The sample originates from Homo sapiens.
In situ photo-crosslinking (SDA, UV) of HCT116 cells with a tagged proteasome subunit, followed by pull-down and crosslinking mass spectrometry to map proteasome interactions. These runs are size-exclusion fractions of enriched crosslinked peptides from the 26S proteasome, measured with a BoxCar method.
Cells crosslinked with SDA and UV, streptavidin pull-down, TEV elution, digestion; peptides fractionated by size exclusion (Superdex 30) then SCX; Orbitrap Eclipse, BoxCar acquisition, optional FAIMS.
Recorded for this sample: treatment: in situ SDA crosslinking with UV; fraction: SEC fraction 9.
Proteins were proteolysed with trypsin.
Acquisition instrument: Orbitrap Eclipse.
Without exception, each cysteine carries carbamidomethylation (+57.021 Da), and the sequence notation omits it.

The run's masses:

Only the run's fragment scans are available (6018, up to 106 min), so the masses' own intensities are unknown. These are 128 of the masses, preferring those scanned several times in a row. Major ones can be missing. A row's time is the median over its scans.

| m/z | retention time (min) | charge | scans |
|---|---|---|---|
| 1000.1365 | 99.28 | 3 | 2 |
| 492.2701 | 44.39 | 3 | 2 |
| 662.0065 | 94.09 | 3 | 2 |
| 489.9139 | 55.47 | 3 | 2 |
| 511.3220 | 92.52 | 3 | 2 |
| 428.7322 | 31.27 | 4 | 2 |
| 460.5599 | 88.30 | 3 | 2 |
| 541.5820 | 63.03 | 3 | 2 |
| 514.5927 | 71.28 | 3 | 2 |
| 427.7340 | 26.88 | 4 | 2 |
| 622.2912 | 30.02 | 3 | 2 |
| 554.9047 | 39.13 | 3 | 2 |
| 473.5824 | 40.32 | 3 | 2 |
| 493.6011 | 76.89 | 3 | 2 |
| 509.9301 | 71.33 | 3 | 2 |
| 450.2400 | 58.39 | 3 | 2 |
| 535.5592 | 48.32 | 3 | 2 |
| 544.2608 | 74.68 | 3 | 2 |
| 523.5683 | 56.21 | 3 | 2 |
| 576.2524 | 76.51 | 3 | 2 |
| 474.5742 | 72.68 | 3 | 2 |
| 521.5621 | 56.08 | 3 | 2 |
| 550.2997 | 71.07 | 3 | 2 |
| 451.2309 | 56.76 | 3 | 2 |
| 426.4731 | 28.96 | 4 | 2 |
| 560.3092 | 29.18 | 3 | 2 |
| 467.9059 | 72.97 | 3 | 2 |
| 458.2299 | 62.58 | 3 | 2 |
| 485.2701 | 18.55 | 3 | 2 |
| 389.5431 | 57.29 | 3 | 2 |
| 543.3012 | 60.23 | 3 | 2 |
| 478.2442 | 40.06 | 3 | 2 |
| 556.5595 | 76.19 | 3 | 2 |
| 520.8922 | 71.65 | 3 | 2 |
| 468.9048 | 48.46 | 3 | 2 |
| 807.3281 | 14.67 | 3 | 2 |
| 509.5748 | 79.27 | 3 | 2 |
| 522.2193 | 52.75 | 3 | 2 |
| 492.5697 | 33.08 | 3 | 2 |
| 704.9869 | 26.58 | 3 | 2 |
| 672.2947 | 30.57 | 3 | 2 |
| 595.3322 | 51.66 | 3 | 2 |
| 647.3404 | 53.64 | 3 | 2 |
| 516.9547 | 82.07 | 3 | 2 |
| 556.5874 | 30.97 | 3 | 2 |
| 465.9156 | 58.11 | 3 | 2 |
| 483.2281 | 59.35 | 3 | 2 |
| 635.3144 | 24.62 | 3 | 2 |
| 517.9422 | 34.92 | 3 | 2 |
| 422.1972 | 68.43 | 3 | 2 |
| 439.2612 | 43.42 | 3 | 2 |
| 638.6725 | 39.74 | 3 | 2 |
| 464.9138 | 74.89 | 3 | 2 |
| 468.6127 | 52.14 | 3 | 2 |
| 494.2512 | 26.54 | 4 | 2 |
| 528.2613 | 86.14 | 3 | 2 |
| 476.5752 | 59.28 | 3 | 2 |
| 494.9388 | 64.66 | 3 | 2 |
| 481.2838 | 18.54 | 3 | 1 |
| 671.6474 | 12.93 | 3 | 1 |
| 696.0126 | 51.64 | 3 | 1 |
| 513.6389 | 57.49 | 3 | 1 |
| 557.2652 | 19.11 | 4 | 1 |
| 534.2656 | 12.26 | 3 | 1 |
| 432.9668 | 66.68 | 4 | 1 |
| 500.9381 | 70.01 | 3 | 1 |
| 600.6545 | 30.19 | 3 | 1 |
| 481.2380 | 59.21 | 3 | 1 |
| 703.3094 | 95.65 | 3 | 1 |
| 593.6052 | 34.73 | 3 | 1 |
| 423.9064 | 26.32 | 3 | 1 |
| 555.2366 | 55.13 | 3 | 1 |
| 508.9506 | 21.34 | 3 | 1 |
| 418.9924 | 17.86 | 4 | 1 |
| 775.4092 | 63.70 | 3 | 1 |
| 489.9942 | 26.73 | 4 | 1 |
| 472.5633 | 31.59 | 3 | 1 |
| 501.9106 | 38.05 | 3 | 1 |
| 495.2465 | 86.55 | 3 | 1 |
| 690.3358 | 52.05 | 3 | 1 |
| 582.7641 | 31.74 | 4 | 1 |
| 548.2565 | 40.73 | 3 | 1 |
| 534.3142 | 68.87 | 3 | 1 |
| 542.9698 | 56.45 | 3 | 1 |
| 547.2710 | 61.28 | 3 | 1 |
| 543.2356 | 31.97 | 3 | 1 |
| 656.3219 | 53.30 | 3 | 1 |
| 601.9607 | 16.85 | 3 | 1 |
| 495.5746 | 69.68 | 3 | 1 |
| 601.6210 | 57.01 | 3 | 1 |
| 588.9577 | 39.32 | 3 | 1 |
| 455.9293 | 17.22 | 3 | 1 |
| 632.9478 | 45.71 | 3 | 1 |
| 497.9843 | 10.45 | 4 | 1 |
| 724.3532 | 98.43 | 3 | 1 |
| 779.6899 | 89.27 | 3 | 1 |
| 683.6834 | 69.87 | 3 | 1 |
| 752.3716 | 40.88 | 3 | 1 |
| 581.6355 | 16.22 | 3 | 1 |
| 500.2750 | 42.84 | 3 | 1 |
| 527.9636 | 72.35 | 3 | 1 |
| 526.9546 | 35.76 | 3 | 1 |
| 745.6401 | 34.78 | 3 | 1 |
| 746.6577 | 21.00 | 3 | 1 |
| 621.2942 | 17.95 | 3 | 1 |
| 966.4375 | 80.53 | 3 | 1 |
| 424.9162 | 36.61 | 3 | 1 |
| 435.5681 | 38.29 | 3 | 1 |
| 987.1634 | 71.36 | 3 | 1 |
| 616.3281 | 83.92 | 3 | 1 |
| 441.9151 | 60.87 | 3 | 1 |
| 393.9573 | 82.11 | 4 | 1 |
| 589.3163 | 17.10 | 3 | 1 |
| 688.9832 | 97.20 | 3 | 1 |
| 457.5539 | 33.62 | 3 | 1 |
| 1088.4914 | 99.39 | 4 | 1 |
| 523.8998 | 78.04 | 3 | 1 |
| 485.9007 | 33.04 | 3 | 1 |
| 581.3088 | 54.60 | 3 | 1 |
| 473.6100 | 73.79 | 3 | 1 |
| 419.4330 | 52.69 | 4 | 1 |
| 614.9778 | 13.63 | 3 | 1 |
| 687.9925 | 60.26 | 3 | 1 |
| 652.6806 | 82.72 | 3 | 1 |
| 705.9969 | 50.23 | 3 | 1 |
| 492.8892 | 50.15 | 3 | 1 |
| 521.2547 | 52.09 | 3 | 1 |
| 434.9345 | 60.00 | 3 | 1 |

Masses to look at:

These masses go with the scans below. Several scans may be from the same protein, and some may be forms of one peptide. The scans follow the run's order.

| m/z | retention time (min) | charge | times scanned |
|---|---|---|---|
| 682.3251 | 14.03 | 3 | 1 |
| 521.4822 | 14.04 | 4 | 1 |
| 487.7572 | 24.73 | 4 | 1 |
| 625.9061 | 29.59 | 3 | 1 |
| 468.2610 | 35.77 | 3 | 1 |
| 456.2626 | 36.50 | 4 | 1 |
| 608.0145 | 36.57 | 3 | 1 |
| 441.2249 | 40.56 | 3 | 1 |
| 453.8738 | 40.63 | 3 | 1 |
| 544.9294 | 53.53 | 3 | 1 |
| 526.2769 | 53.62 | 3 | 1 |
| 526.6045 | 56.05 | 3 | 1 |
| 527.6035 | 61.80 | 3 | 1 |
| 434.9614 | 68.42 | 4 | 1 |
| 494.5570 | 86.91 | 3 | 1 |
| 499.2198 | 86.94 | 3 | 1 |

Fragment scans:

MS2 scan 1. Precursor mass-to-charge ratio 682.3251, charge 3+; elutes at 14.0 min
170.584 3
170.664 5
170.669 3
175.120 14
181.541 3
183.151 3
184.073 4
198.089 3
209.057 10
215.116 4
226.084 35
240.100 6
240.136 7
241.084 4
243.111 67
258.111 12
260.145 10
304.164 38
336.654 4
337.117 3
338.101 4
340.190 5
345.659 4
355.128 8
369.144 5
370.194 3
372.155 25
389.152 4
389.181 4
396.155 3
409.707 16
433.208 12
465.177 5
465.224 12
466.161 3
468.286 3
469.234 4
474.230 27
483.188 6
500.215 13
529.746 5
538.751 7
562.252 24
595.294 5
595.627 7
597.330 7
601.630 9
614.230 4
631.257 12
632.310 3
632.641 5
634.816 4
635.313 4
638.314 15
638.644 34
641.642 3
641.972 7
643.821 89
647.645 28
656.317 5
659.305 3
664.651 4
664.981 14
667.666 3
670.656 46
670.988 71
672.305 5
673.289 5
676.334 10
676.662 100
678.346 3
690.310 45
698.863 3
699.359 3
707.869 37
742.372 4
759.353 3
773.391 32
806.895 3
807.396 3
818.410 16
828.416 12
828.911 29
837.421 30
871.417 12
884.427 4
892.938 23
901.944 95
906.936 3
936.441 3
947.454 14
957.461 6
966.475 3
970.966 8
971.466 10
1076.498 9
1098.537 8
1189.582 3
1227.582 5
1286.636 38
Suggested sequence: NQEQMKPLEEKQEEER (99%)
Source protein: 26S proteasome regulatory subunit 4 (PSMC1, P62191)
Assignments:
175.12,y1
304.16,y2
433.21,y3
562.25,y4
690.31,y5
345.66,y5^2+
818.41,y6
409.71,y6^2+
947.45,y7
474.23,y7^2+
1076.50,y8
538.75,y8^2+
1189.58,y9
595.29,y9^2+
1286.64,y10
643.82,y10^2+
707.87,y11^2+
773.39,y12^2+
837.42,y13^2+
901.94,y14^2+
601.63,y14^3+
243.11,b2
372.16,b3
500.22,b4
631.26,b5
759.35,b6
1098.54,b9
1227.58,b10
678.35,b11^2+
742.37,b12^2+
806.90,b13^2+
871.42,b14^2+
672.31,y5-H2O
673.29,y5-NH3
336.65,y5-H2O^2+
465.22,y7-H2O^2+
529.75,y8-H2O^2+
634.82,y10-H2O^2+
635.31,y10-NH3^2+
698.86,y11-H2O^2+
699.36,y11-NH3^2+
828.42,y13-H2O^2+
828.91,y13-NH3^2+
892.94,y14-H2O^2+
957.46,y15-NH3^2+
226.08,b2-NH3
355.13,b3-NH3
483.19,b4-NH3
614.23,b5-NH3
215.12,a2
676.33,p-H2O^3+
676.66,p-NH3^3+
240.10,internal-QE-H2O
258.11,internal-QE
260.15,internal-MK
340.19,internal-PLE
389.15,internal-EQM
468.29,internal-KPLE
469.23,internal-PLEE
597.33,internal-PLEEK
807.40,b13^2+ iso1

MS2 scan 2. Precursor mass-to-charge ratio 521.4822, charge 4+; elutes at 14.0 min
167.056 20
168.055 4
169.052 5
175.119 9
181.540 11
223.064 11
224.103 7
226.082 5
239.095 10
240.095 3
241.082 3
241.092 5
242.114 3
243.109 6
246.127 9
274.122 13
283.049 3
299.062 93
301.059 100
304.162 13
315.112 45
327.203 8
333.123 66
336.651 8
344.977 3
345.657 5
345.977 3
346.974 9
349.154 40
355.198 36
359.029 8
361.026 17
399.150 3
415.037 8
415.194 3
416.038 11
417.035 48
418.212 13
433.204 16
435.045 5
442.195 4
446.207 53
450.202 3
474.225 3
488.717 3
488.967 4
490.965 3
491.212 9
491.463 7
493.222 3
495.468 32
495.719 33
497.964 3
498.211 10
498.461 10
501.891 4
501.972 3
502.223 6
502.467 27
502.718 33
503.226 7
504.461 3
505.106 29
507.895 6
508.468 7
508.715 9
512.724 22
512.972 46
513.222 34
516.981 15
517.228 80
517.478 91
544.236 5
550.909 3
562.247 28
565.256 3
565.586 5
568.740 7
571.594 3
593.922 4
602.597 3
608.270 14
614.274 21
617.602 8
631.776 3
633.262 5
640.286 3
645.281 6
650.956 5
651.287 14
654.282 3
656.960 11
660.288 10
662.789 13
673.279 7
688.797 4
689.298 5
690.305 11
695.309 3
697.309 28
Relative to scan 1, the neutral mass is about 37.95 Da heavier. The peaks in common include that scan's b2, y1, y2, y3, y4, y5, y5^2+ and y7^2+. Moved by the same mass, divided by the ion's charge: that scan's b11^2+ to 697.31, y10^2+ to 662.79.
Suggested sequence: NQEQMKPLEEKQEEER plus a calcium ion in place of two protons (+37.947 Da), site not determined (90%)
Source protein: 26S proteasome regulatory subunit 4 (PSMC1, P62191)
Assignments:
175.12,y1
304.16,y2
433.20,y3
562.25,y4
690.31,y5
345.66,y5^2+
474.23,y7^2+
662.79,y10^2+
442.20,y10^3+
656.96,y15^3+
243.11,b2
568.74,b9^2+
633.26,b10^2+
697.31,b11^2+
507.90,b12^3+
550.91,b13^3+
593.92,b14^3+
415.19,y3-H2O
544.24,y4-H2O
673.28,y5-NH3
336.65,y5-H2O^2+
654.28,y10-NH3^2+
226.08,b2-NH3
688.80,b11-NH3^2+
516.98,p-H2O^4+
517.23,p-NH3^4+
517.48,p-NH3^4+ iso1
689.30,b11-NH3^2+ iso1

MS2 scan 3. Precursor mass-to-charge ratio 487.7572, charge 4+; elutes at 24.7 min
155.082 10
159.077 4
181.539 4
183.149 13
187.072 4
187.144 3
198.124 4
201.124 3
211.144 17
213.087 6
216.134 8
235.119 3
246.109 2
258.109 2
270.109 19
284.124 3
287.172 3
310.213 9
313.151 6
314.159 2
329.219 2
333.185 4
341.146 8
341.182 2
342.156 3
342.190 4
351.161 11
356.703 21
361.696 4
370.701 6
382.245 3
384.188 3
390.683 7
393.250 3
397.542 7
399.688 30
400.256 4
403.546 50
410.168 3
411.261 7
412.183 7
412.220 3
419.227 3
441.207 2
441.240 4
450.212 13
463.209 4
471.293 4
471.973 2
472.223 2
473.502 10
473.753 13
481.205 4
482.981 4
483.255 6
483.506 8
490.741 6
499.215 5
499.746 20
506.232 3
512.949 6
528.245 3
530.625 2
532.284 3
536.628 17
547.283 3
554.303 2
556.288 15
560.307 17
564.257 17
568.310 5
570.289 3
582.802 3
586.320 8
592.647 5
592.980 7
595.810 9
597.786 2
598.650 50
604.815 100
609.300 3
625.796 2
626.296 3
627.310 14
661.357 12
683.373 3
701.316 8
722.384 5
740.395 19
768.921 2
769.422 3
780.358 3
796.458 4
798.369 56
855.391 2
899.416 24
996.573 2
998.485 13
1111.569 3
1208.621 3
Suggested sequence: GPDAASKLPLVTPHTQCR (95%)
Source protein: 26S proteasome regulatory subunit 4 (PSMC1, P62191)
Assignments:
463.21,y3
564.26,y4
701.32,y5
351.16,y5^2+
798.37,y6
399.69,y6^2+
899.42,y7
450.21,y7^2+
998.49,y8
499.75,y8^2+
1111.57,y9
556.29,y9^2+
1208.62,y10
604.82,y10^2+
403.55,y10^3+
661.36,y11^2+
441.24,y11^3+
768.92,y13^2+
512.95,y13^3+
536.63,y14^3+
560.31,y15^3+
598.65,y16^3+
473.50,y17^4+
155.08,b2
270.11,b3
341.15,b4
412.18,b5
499.22,b6
627.31,b7
314.16,b7^2+
740.40,b8
370.70,b8^2+
419.23,b9^2+
342.16,y5-H2O^2+
780.36,y6-H2O
390.68,y6-H2O^2+
441.21,y7-H2O^2+
490.74,y8-H2O^2+
547.28,y9-H2O^2+
595.81,y10-H2O^2+
481.21,b6-H2O
609.30,b7-H2O
722.38,b8-H2O
361.70,b8-H2O^2+
313.15,a4
384.19,a5
483.26,p-H2O^4+
483.51,p-NH3^4+
159.08,internal-AS
183.15,internal-LP-CO
187.07,internal-DA
198.12,internal-SK-H2O
201.12,internal-VT
211.14,internal-LP
213.09,internal-PD
216.13,internal-SK
235.12,internal-PH
258.11,internal-DAA
284.12,internal-PDA
287.17,internal-ASK
310.21,internal-PLV
329.22,internal-SKL
400.26,internal-ASKL
411.26,internal-PLVT
570.29,internal-PDAASK
473.75,y17^4+ iso1
769.42,y13^2+ iso1

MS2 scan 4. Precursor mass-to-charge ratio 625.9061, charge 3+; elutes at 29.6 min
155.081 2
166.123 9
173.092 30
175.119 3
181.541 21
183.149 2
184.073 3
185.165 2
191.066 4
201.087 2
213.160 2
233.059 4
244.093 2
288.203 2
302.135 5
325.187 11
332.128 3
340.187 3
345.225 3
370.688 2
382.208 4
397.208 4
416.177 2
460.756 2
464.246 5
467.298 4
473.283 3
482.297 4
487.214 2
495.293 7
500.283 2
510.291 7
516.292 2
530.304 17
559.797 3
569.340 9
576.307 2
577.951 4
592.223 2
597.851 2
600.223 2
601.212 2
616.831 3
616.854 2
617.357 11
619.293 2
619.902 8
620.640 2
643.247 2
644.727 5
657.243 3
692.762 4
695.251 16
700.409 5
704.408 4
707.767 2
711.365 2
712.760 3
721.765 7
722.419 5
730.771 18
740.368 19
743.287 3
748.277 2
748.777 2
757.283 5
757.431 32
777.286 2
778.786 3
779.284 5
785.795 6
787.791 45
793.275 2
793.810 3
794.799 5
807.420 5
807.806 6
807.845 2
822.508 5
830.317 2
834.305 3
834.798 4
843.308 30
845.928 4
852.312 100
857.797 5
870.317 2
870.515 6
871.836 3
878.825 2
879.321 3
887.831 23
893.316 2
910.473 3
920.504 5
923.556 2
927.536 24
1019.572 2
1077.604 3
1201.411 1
Suggested sequence: TAENATSGETLEENEAGD, carrying a calcium ion in place of two protons (+37.947 Da) at an undetermined site (40%)
Source protein: Proliferation-associated protein 2G4 (PA2G4, Q9UQ80), if the peptide is right
Assignments:
191.07,y2
1201.41,y11
592.22,y17^3+
173.09,b2
302.14,b3
416.18,b4
487.21,b5
244.09,y3-H2O
155.08,b2-H2O
619.90,p-H2O^3+

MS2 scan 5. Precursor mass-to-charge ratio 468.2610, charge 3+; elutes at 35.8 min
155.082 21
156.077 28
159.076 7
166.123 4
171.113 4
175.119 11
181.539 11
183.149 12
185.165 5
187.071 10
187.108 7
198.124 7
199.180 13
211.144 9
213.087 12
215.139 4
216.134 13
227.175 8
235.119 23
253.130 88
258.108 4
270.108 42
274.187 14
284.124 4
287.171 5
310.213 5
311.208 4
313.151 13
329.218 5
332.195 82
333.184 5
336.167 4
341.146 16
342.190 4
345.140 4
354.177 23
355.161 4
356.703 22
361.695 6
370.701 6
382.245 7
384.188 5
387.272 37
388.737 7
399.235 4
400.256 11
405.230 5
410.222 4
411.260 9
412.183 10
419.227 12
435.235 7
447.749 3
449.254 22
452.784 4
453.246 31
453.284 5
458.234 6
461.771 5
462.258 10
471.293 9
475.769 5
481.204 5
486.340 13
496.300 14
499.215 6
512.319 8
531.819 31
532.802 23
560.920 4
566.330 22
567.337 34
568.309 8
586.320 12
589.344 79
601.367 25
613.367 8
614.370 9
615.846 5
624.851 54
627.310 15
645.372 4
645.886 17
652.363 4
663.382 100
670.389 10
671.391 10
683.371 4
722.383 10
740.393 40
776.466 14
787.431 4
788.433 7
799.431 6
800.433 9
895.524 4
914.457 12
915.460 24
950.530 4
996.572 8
Against scan 3, this peptide measures about 545.24 Da lighter. Shared peaks include that scan's b3, b4, b5, b6, b7, b8, b8^2+ and b9^2+. Shifted by that mass: that scan's y5 to 156.08 (y1 here), y6 to 253.13 (y2 here), y7 to 354.18 (y3 here), y8 to 453.25 (y4 here), y9 to 566.33 (y5 here).
Suggested sequence: GPDAASKLPLVTPH (99%)
Source protein: 26S proteasome regulatory subunit 4 (PSMC1, P62191)
Assignments:
156.08,y1
253.13,y2
354.18,y3
453.25,y4
566.33,y5
663.38,y6
332.20,y6^2+
776.47,y7
388.74,y7^2+
452.78,y8^2+
496.30,y9^2+
531.82,y10^2+
567.34,y11^2+
624.85,y12^2+
449.25,y13^3+
155.08,b2
270.11,b3
341.15,b4
412.18,b5
499.22,b6
627.31,b7
740.39,b8
370.70,b8^2+
419.23,b9^2+
950.53,b10
475.77,b10^2+
235.12,y2-H2O
336.17,y3-H2O
435.24,y4-H2O
645.37,y6-H2O
481.20,b6-H2O
722.38,b8-H2O
361.70,b8-H2O^2+
410.22,b9-H2O^2+
615.85,b13-NH3^2+
313.15,a4
384.19,a5
462.26,p-H2O^3+
159.08,internal-AS
183.15,internal-LP-CO
187.07,internal-DA
198.12,internal-SK-H2O
211.14,internal-LP
213.09,internal-PD
216.13,internal-SK
258.11,internal-DAA
284.12,internal-PDA
287.17,internal-ASK
310.21,internal-PLV
311.21,internal-SKL-H2O
329.22,internal-SKL
345.14,internal-DAAS
355.16,internal-PDAA
400.26,internal-ASKL
411.26,internal-PLVT

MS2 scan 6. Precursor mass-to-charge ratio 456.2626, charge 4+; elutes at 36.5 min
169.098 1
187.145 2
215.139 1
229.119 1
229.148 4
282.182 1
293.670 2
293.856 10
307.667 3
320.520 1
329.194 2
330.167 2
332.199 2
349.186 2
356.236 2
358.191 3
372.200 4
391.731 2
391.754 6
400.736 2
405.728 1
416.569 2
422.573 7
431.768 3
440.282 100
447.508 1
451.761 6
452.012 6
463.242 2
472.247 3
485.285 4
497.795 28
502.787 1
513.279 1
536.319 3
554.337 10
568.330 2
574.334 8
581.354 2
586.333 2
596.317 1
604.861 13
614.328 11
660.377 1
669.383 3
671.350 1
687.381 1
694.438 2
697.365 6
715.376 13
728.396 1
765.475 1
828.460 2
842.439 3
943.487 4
Suggested sequence: TNRIETLDPALIRPGR (99%)
Source protein: 26S proteasome regulatory subunit 4 (PSMC1, P62191)
Assignments:
329.19,y3
356.24,y6^2+
391.75,y7^2+
440.28,y8^2+
293.86,y8^3+
497.80,y9^2+
332.20,y9^3+
554.34,y10^2+
604.86,y11^2+
536.32,y14^3+
574.33,y15^3+
372.20,b3
485.29,b4
614.33,b5
307.67,b5^2+
715.38,b6
358.19,b6^2+
828.46,b7
943.49,b8
472.25,b8^2+
669.38,b12^2+
581.35,y5-NH3
694.44,y6-NH3
765.48,y7-NH3
431.77,y8-NH3^2+
596.32,b5-H2O
697.37,b6-H2O
349.19,b6-H2O^2+
405.73,b7-H2O^2+
463.24,b8-H2O^2+
660.38,b12-H2O^2+
586.33,a5
687.38,a6
451.76,p-H2O^4+
452.01,p-NH3^4+
169.10,internal-PA
187.15,internal-TL-CO
215.14,internal-TL
229.12,internal-LD
282.18,internal-PAL
330.17,internal-TLD
513.28,internal-NRIE

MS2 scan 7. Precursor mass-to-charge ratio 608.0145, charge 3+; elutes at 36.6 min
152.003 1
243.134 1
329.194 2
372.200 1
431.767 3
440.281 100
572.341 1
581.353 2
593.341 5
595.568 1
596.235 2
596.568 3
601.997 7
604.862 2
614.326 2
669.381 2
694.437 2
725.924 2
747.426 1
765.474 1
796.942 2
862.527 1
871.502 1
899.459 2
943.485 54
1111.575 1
Same neutral mass as scan 6, at another charge and at about the same time. The peaks in common include that scan's b3, b5, b8, b12^2+, y3, y8^2+ and y11^2+.
Suggested sequence: TNRIETLDPALIRPGR (90%)
Source protein: 26S proteasome regulatory subunit 4 (PSMC1, P62191)
Assignments:
329.19,y3
440.28,y8^2+
604.86,y11^2+
725.92,y13^2+
372.20,b3
614.33,b5
943.49,b8
1111.58,b10
669.38,b12^2+
747.43,b13^2+
581.35,y5-NH3
694.44,y6-NH3
765.47,y7-NH3
862.53,y8-NH3
431.77,y8-NH3^2+
243.13,internal-IE

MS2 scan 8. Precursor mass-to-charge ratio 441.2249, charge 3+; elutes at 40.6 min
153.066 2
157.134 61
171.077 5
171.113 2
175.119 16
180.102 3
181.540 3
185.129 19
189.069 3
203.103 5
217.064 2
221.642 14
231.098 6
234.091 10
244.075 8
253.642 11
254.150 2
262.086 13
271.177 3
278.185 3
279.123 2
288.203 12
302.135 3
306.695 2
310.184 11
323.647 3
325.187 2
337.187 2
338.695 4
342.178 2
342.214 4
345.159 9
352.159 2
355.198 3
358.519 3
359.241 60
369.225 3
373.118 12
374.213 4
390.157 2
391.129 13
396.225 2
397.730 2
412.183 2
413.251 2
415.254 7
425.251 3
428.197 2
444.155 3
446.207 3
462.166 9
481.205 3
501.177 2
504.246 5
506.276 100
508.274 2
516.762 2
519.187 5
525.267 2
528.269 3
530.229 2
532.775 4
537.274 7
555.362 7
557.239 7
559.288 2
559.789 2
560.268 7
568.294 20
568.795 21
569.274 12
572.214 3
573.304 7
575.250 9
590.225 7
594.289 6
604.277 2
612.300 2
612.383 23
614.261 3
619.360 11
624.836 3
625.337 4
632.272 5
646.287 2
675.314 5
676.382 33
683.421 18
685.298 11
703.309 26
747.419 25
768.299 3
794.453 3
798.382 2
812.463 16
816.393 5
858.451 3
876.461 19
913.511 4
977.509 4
Suggested sequence: AICTEAGLM[Oxidation]ALR (99%)
Source protein: 26S proteasome regulatory subunit 4 (PSMC1, P62191)
Assignments:
175.12,y1
288.20,y2
359.24,y3
506.28,y4
253.64,y4^2+
619.36,y5
310.18,y5^2+
676.38,y6
338.70,y6^2+
747.42,y7
374.21,y7^2+
876.46,y8
977.51,y9
569.27,y10^2+
185.13,b2
345.16,b3
446.21,b4
575.25,b5
646.29,b6
703.31,b7
816.39,b8
271.18,y2-NH3
342.21,y3-NH3
221.64,y4-CH4SO^2+
555.36,y5-CH4SO
278.19,y5-CH4SO^2+
612.38,y6-CH4SO
306.70,y6-CH4SO^2+
683.42,y7-CH4SO
812.46,y8-CH4SO
858.45,y8-H2O
913.51,y9-CH4SO
537.27,y10-CH4SO^2+
560.27,y10-H2O^2+
428.20,b4-H2O
557.24,b5-H2O
685.30,b7-H2O
798.38,b8-H2O
157.13,a2
675.31,a7
171.11,internal-GL
203.10,internal-TE-CO
231.10,internal-TE
234.09,internal-CT-CO
244.08,internal-CT-H2O
262.09,internal-CT
302.14,internal-TEA
373.12,internal-CTE-H2O
391.13,internal-CTE
462.17,internal-CTEA

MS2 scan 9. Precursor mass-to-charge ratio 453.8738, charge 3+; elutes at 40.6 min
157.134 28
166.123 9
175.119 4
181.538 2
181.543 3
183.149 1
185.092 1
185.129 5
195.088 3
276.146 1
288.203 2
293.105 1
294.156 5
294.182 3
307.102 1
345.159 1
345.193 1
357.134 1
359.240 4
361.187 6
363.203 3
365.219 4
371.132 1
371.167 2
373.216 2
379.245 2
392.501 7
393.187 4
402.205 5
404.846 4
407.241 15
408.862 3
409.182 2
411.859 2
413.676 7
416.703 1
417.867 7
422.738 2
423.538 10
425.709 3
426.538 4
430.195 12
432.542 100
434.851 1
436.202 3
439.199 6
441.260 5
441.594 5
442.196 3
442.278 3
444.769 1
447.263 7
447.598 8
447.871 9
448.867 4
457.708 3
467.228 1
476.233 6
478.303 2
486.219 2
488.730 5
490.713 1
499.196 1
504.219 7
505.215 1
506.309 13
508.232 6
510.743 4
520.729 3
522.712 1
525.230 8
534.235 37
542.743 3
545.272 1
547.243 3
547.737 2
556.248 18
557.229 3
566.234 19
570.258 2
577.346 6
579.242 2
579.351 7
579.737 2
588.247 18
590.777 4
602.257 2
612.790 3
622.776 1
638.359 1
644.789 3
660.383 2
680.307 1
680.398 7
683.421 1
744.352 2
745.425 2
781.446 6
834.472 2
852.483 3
Relative to scan 8, the neutral mass is about 37.95 Da heavier. The peaks in common include scan 8's b2, b3, y1, y2 and y3. Moved by the same mass, divided by the ion's charge: scan 8's y10^2+ to 588.25.
Suggested sequence: AICTEAGLM[Oxidation]ALR + a calcium ion in place of two protons (+37.947 Da) (site open) (50%)
Source protein: 26S proteasome regulatory subunit 4 (PSMC1, P62191), if the peptide is right
Assignments:
175.12,y1
288.20,y2
359.24,y3
457.71,y8^2+
508.23,y9^2+
588.25,y10^2+
392.50,y10^3+
644.79,y11^2+
430.20,y11^3+
185.13,b2
345.16,b3
442.28,y4-CH4SO
683.42,y7-CH4SO
425.71,y8-CH4SO^2+
476.23,y9-CH4SO^2+
556.25,y10-CH4SO^2+
579.24,y10-H2O^2+
579.74,y10-NH3^2+
612.79,y11-CH4SO^2+
157.13,a2
432.54,p-CH4SO^3+
447.87,p-H2O^3+
680.31,p^2+

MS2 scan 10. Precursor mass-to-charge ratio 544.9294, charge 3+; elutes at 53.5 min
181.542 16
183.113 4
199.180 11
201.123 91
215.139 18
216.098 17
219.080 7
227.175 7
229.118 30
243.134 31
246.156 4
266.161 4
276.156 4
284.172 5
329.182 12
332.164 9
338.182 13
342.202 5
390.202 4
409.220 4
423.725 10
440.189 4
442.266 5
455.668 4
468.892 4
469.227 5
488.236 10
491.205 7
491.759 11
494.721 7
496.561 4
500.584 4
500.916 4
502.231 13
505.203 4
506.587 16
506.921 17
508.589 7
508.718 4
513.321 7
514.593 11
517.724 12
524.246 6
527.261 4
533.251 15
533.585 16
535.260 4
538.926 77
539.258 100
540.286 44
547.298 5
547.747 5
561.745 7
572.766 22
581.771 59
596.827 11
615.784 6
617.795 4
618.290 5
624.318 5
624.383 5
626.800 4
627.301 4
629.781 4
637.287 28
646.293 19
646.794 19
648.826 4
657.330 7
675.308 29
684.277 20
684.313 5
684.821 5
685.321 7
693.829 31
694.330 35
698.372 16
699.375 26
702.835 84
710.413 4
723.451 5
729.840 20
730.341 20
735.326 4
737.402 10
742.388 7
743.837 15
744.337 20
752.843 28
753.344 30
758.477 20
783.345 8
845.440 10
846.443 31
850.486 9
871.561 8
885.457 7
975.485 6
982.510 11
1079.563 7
Suggested sequence: no confident match

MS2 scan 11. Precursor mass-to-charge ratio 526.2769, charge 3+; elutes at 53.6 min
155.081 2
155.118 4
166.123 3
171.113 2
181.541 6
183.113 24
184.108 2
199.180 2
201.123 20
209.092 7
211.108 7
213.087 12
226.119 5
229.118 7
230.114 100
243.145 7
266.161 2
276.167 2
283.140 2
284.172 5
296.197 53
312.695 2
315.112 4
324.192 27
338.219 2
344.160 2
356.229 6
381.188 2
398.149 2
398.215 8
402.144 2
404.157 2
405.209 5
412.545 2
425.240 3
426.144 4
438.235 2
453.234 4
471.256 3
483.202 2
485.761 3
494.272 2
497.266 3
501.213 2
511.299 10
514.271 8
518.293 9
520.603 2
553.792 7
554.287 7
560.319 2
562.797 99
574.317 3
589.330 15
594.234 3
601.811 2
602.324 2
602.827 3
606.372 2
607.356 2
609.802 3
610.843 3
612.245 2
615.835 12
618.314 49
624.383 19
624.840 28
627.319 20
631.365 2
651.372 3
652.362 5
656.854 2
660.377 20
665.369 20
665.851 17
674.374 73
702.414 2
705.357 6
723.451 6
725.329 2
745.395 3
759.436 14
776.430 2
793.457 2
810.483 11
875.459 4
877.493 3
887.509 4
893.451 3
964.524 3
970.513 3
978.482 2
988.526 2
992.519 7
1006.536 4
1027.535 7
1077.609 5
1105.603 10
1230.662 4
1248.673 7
Suggested sequence: D[Dehydrated]LLEPGCSVLLNHK (75%) or DLLE[Dehydrated]PGCSVLLNHK (15%)
The site of the modification is ambiguous.
Source protein: 26S proteasome regulatory subunit 4 (PSMC1, P62191)
Assignments for the first candidate:
284.17,y2
398.22,y3
511.30,y4
624.38,y5
312.70,y5^2+
723.45,y6
810.48,y7
970.51,y8
485.76,y8^2+
1027.54,y9
514.27,y9^2+
562.80,y10^2+
627.32,y11^2+
211.11,b2
324.19,b3
453.23,b4
266.16,y2-H2O
381.19,y3-NH3
494.27,y4-NH3
607.36,y5-NH3
793.46,y7-NH3
553.79,y10-H2O^2+
554.29,y10-NH3^2+
618.31,y11-H2O^2+
183.11,a2
296.20,a3
425.24,a4
520.60,p-NH3^3+
155.08,internal-PG
315.11,internal-PGC
402.14,internal-PGCS
404.16,internal-GCSV
501.21,internal-PGCSV

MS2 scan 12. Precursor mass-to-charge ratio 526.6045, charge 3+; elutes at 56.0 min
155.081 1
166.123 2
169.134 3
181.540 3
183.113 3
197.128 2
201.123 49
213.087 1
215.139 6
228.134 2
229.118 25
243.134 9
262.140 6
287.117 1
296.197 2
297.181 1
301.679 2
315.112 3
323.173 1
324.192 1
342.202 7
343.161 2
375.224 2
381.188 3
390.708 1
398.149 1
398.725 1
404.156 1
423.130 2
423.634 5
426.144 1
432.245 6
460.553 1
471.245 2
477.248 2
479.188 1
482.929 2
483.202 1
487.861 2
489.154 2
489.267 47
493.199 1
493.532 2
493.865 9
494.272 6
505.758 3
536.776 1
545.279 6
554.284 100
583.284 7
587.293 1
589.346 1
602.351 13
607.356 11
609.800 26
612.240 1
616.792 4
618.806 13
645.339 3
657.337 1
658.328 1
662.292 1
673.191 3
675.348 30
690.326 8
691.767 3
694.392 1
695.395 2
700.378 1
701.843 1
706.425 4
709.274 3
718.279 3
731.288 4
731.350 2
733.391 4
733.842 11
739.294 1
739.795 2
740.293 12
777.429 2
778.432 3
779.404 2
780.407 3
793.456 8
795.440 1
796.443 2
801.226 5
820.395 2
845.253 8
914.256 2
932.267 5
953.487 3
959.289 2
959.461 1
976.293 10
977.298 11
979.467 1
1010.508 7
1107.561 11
Suggested sequence: DLLEPGCSVLLN[Ammonia-loss]HK (70%)
Source protein: 26S proteasome regulatory subunit 4 (PSMC1, P62191), if the peptide is right
Assignments:
381.19,y3
494.27,y4
607.36,y5
706.43,y6
793.46,y7
953.49,y8
477.25,y8^2+
1010.51,y9
505.76,y9^2+
1107.56,y10
554.28,y10^2+
618.81,y11^2+
675.35,y12^2+
229.12,b2
342.20,b3
471.25,b4
545.28,y10-H2O^2+
609.80,y11-H2O^2+
324.19,b3-H2O
201.12,a2
155.08,internal-PG
215.14,internal-LE-CO
243.13,internal-LE
315.11,internal-PGC
404.16,internal-GCSV

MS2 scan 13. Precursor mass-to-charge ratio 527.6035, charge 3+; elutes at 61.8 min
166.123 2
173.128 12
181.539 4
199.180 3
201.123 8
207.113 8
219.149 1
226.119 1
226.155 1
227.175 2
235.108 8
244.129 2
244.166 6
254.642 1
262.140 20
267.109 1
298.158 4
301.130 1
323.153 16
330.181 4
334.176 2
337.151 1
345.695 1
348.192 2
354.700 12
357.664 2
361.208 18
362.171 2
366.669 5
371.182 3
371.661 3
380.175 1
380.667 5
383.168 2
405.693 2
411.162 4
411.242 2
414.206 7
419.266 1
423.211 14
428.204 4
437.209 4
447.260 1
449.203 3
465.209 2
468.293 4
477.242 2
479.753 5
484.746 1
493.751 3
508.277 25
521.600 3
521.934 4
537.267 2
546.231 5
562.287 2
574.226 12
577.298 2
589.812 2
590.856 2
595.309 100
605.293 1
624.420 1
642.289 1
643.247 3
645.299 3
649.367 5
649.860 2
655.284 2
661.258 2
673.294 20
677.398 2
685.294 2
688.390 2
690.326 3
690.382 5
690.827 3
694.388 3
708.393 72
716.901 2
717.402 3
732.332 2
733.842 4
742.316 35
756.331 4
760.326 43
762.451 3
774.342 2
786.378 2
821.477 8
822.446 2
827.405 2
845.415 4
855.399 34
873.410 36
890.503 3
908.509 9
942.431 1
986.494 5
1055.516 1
Suggested sequence: GSEHYVSILSFVDK (99%)
Source protein: 26S proteasome regulatory subunit 4 (PSMC1, P62191)
Assignments:
262.14,y2
361.21,y3
508.28,y4
254.64,y4^2+
595.31,y5
298.16,y5^2+
708.39,y6
354.70,y6^2+
821.48,y7
411.24,y7^2+
908.51,y8
411.16,b4
574.23,b5
673.29,b6
337.15,b6^2+
760.33,b7
380.67,b7^2+
873.41,b8
437.21,b8^2+
986.49,b9
493.75,b9^2+
537.27,b10^2+
244.13,y2-H2O
577.30,y5-H2O
690.38,y6-H2O
345.70,y6-H2O^2+
890.50,y8-H2O
655.28,b6-H2O
742.32,b7-H2O
371.66,b7-H2O^2+
855.40,b8-H2O
428.20,b8-H2O^2+
484.75,b9-H2O^2+
1055.52,b10-H2O
383.17,a4
546.23,a5
645.30,a6
732.33,a7
845.42,a8
521.60,p-H2O^3+
173.13,internal-SI-CO
199.18,internal-IL-CO
201.12,internal-SI
207.11,internal-SF-CO
227.18,internal-IL
235.11,internal-SF
267.11,internal-EH
301.13,internal-HY
330.18,internal-LSF-H2O
334.18,internal-SFV
348.19,internal-LSF
362.17,internal-FVD
447.26,internal-LSFV
449.20,internal-SFVD
521.93,p-H2O^3+ iso1

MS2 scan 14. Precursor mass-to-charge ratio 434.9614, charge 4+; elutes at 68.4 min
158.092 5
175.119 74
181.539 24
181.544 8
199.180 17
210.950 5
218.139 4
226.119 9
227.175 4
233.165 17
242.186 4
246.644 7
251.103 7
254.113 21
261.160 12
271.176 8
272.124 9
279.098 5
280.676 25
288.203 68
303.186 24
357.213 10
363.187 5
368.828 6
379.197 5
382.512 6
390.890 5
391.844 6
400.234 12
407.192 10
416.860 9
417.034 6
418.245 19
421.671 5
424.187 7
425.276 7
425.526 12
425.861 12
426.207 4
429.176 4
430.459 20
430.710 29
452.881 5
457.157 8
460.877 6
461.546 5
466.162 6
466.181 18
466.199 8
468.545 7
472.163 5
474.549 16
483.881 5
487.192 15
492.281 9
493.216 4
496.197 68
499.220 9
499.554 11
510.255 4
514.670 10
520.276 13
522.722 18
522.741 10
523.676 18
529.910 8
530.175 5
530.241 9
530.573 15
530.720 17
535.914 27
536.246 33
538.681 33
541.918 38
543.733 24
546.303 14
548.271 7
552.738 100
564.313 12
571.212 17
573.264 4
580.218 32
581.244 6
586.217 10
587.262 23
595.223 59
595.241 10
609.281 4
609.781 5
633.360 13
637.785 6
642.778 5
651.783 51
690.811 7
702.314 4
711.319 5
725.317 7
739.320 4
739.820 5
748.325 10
Suggested sequence: IKDYLLMEEEFIR and a calcium ion in place of two protons (+37.947 Da), position not fixed by the fragments (90%)
Source protein: 26S proteasome regulatory subunit 4 (PSMC1, P62191)
Assignments:
175.12,y1
288.20,y2
218.14,y3^2+
564.31,y4
496.20,y7^2+
552.74,y8^2+
609.28,y9^2+
690.81,y10^2+
748.33,y11^2+
541.92,y12^3+
242.19,b2
357.21,b3
520.28,b4
633.36,b5
522.74,b8^2+
587.26,b9^2+
651.78,b10^2+
725.32,b11^2+
158.09,y1-NH3
271.18,y2-NH3
418.25,y3-NH3
546.30,y4-H2O
421.67,y6-H2O^2+
487.19,y7-H2O^2+
543.73,y8-H2O^2+
739.32,y11-H2O^2+
642.78,b10-H2O^2+
492.28,a4
430.46,p-H2O^4+
199.18,internal-LL-CO
227.18,internal-LL
233.17,internal-FI-CO
251.10,internal-DY-CO
261.16,internal-FI
279.10,internal-DY
407.19,internal-KDY
430.71,p-H2O^4+ iso1
609.78,y9^2+ iso1
739.82,y11-H2O^2+ iso1

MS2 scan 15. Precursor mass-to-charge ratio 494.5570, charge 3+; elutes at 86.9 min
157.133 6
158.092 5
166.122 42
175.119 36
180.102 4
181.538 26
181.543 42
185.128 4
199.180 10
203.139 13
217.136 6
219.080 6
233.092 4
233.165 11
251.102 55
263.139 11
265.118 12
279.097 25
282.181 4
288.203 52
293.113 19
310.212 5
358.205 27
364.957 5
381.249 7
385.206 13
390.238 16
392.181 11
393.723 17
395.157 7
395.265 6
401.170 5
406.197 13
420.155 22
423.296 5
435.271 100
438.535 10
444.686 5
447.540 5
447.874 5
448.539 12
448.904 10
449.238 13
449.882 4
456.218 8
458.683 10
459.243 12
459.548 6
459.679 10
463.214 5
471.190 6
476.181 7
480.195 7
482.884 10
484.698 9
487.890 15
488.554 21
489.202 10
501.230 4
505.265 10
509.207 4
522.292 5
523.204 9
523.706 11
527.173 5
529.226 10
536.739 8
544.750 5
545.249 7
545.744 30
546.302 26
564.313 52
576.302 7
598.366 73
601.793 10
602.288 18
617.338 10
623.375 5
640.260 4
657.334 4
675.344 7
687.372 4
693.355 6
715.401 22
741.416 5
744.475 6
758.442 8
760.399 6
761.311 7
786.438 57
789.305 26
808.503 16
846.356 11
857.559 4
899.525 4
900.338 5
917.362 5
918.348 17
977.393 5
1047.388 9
Against scan 14, the neutral mass is about 255.17 Da lighter. Shared peaks include scan 14's y1, y2 and y4.
Suggested sequence: DYLLMEEEFIR + an aluminium ion in place of three protons (+23.958 Da) (site open) (90%)
Source protein: 26S proteasome regulatory subunit 4 (PSMC1, P62191)
Assignments:
175.12,y1
288.20,y2
435.27,y3
564.31,y4
693.36,y5
846.36,y6
977.39,y7
489.20,y7^2+
545.74,y8^2+
602.29,y9^2+
279.10,b2
392.18,b3
505.27,b4
789.31,b6
918.35,b7
1047.39,b8
158.09,y1-NH3
546.30,y4-H2O
675.34,y5-H2O
480.20,y7-H2O^2+
536.74,y8-H2O^2+
900.34,b7-H2O
251.10,a2
761.31,a6
488.55,p-H2O^3+
390.24,internal-YLL
527.17,internal-LME[Cation:Al]E

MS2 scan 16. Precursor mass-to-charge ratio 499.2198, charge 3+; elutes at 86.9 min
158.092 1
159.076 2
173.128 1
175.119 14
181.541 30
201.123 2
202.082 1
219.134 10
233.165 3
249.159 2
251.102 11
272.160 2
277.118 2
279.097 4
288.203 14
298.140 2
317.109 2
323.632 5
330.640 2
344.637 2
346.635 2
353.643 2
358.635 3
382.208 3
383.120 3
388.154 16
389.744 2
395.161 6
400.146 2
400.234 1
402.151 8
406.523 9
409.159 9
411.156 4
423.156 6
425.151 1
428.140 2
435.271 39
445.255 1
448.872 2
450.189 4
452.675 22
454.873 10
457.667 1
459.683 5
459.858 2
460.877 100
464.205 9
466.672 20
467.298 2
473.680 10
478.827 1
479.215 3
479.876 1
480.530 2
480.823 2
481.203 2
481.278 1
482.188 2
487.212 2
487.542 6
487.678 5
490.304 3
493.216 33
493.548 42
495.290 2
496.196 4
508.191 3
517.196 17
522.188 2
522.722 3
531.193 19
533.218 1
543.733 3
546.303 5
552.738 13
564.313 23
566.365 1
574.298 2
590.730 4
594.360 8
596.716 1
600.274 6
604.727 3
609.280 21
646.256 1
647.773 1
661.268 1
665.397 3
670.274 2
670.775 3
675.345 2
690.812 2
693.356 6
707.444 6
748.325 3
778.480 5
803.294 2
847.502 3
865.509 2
Compared with scan 14, the neutral mass is about 241.18 Da lighter. The peaks in common include that scan's y1, y2, y4, y7^2+, y8^2+, y9^2+ and y10^2+. Moved by the same mass: scan 14's b4 to 279.10 (b2 here).
Suggested sequence: DYLLMEEEFIR plus a calcium ion in place of two protons (+37.947 Da), site not determined (90%)
Source protein: 26S proteasome regulatory subunit 4 (PSMC1, P62191)
Assignments:
175.12,y1
288.20,y2
435.27,y3
564.31,y4
693.36,y5
496.20,y7^2+
552.74,y8^2+
609.28,y9^2+
406.52,y9^3+
690.81,y10^2+
460.88,y10^3+
279.10,b2
803.29,b6
158.09,y1-NH3
546.30,y4-H2O
675.35,y5-H2O
543.73,y8-H2O^2+
600.27,y9-H2O^2+
251.10,a2
493.22,p-H2O^3+
493.55,p-NH3^3+
748.33,p^2+

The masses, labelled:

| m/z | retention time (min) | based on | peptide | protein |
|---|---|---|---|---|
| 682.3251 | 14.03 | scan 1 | NQEQMKPLEEKQEEER | PSMC1 |
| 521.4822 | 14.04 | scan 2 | NQEQMKPLEEKQEEER + a calcium ion in place of two protons (+37.947 Da) (site open) | PSMC1 |
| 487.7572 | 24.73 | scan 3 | GPDAASKLPLVTPHTQCR | PSMC1 |
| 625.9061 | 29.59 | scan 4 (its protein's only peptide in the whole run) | TAENATSGETLEENEAGD + a calcium ion in place of two protons (+37.947 Da) (site open) (only a guess) | PA2G4, if the peptide is right (rests on one peptide) |
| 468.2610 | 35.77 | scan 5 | GPDAASKLPLVTPH | PSMC1 |
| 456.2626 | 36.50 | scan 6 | TNRIETLDPALIRPGR | PSMC1 |
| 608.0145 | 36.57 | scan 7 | TNRIETLDPALIRPGR | PSMC1 |
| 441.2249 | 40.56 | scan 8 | AICTEAGLM[Oxidation]ALR | PSMC1 |
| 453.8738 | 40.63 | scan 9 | AICTEAGLM[Oxidation]ALR with a calcium ion in place of two protons (+37.947 Da); the site is not settled (uncertain) | PSMC1, if the peptide is right |
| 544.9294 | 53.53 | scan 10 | unknown | - |
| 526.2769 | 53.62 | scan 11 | D[Dehydrated]LLEPGCSVLLNHK (site uncertain) | PSMC1 |
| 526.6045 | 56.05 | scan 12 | DLLEPGCSVLLN[Ammonia-loss]HK (uncertain) | PSMC1, if the peptide is right |
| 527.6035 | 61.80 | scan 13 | GSEHYVSILSFVDK | PSMC1 |
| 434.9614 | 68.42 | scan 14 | IKDYLLMEEEFIR with a calcium ion in place of two protons (+37.947 Da); the site is not settled | PSMC1 |
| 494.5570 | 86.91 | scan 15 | DYLLMEEEFIR + an aluminium ion in place of three protons (+23.958 Da) (site open) | PSMC1 |
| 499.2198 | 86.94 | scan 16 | DYLLMEEEFIR with a calcium ion in place of two protons (+37.947 Da); the site is not settled | PSMC1 |

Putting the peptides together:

- Scans 1, 2, 3, 5, 6, 7, 8, 11, 13, 14, 15 and 16: 9 peptides of 26S proteasome regulatory subunit 4 (PSMC1, P62191). These scans cover residues 42-59, 68-96, 128-155, 331-346 and 397-408 of its 440 residues. Scans 9 and 12 may belong here too.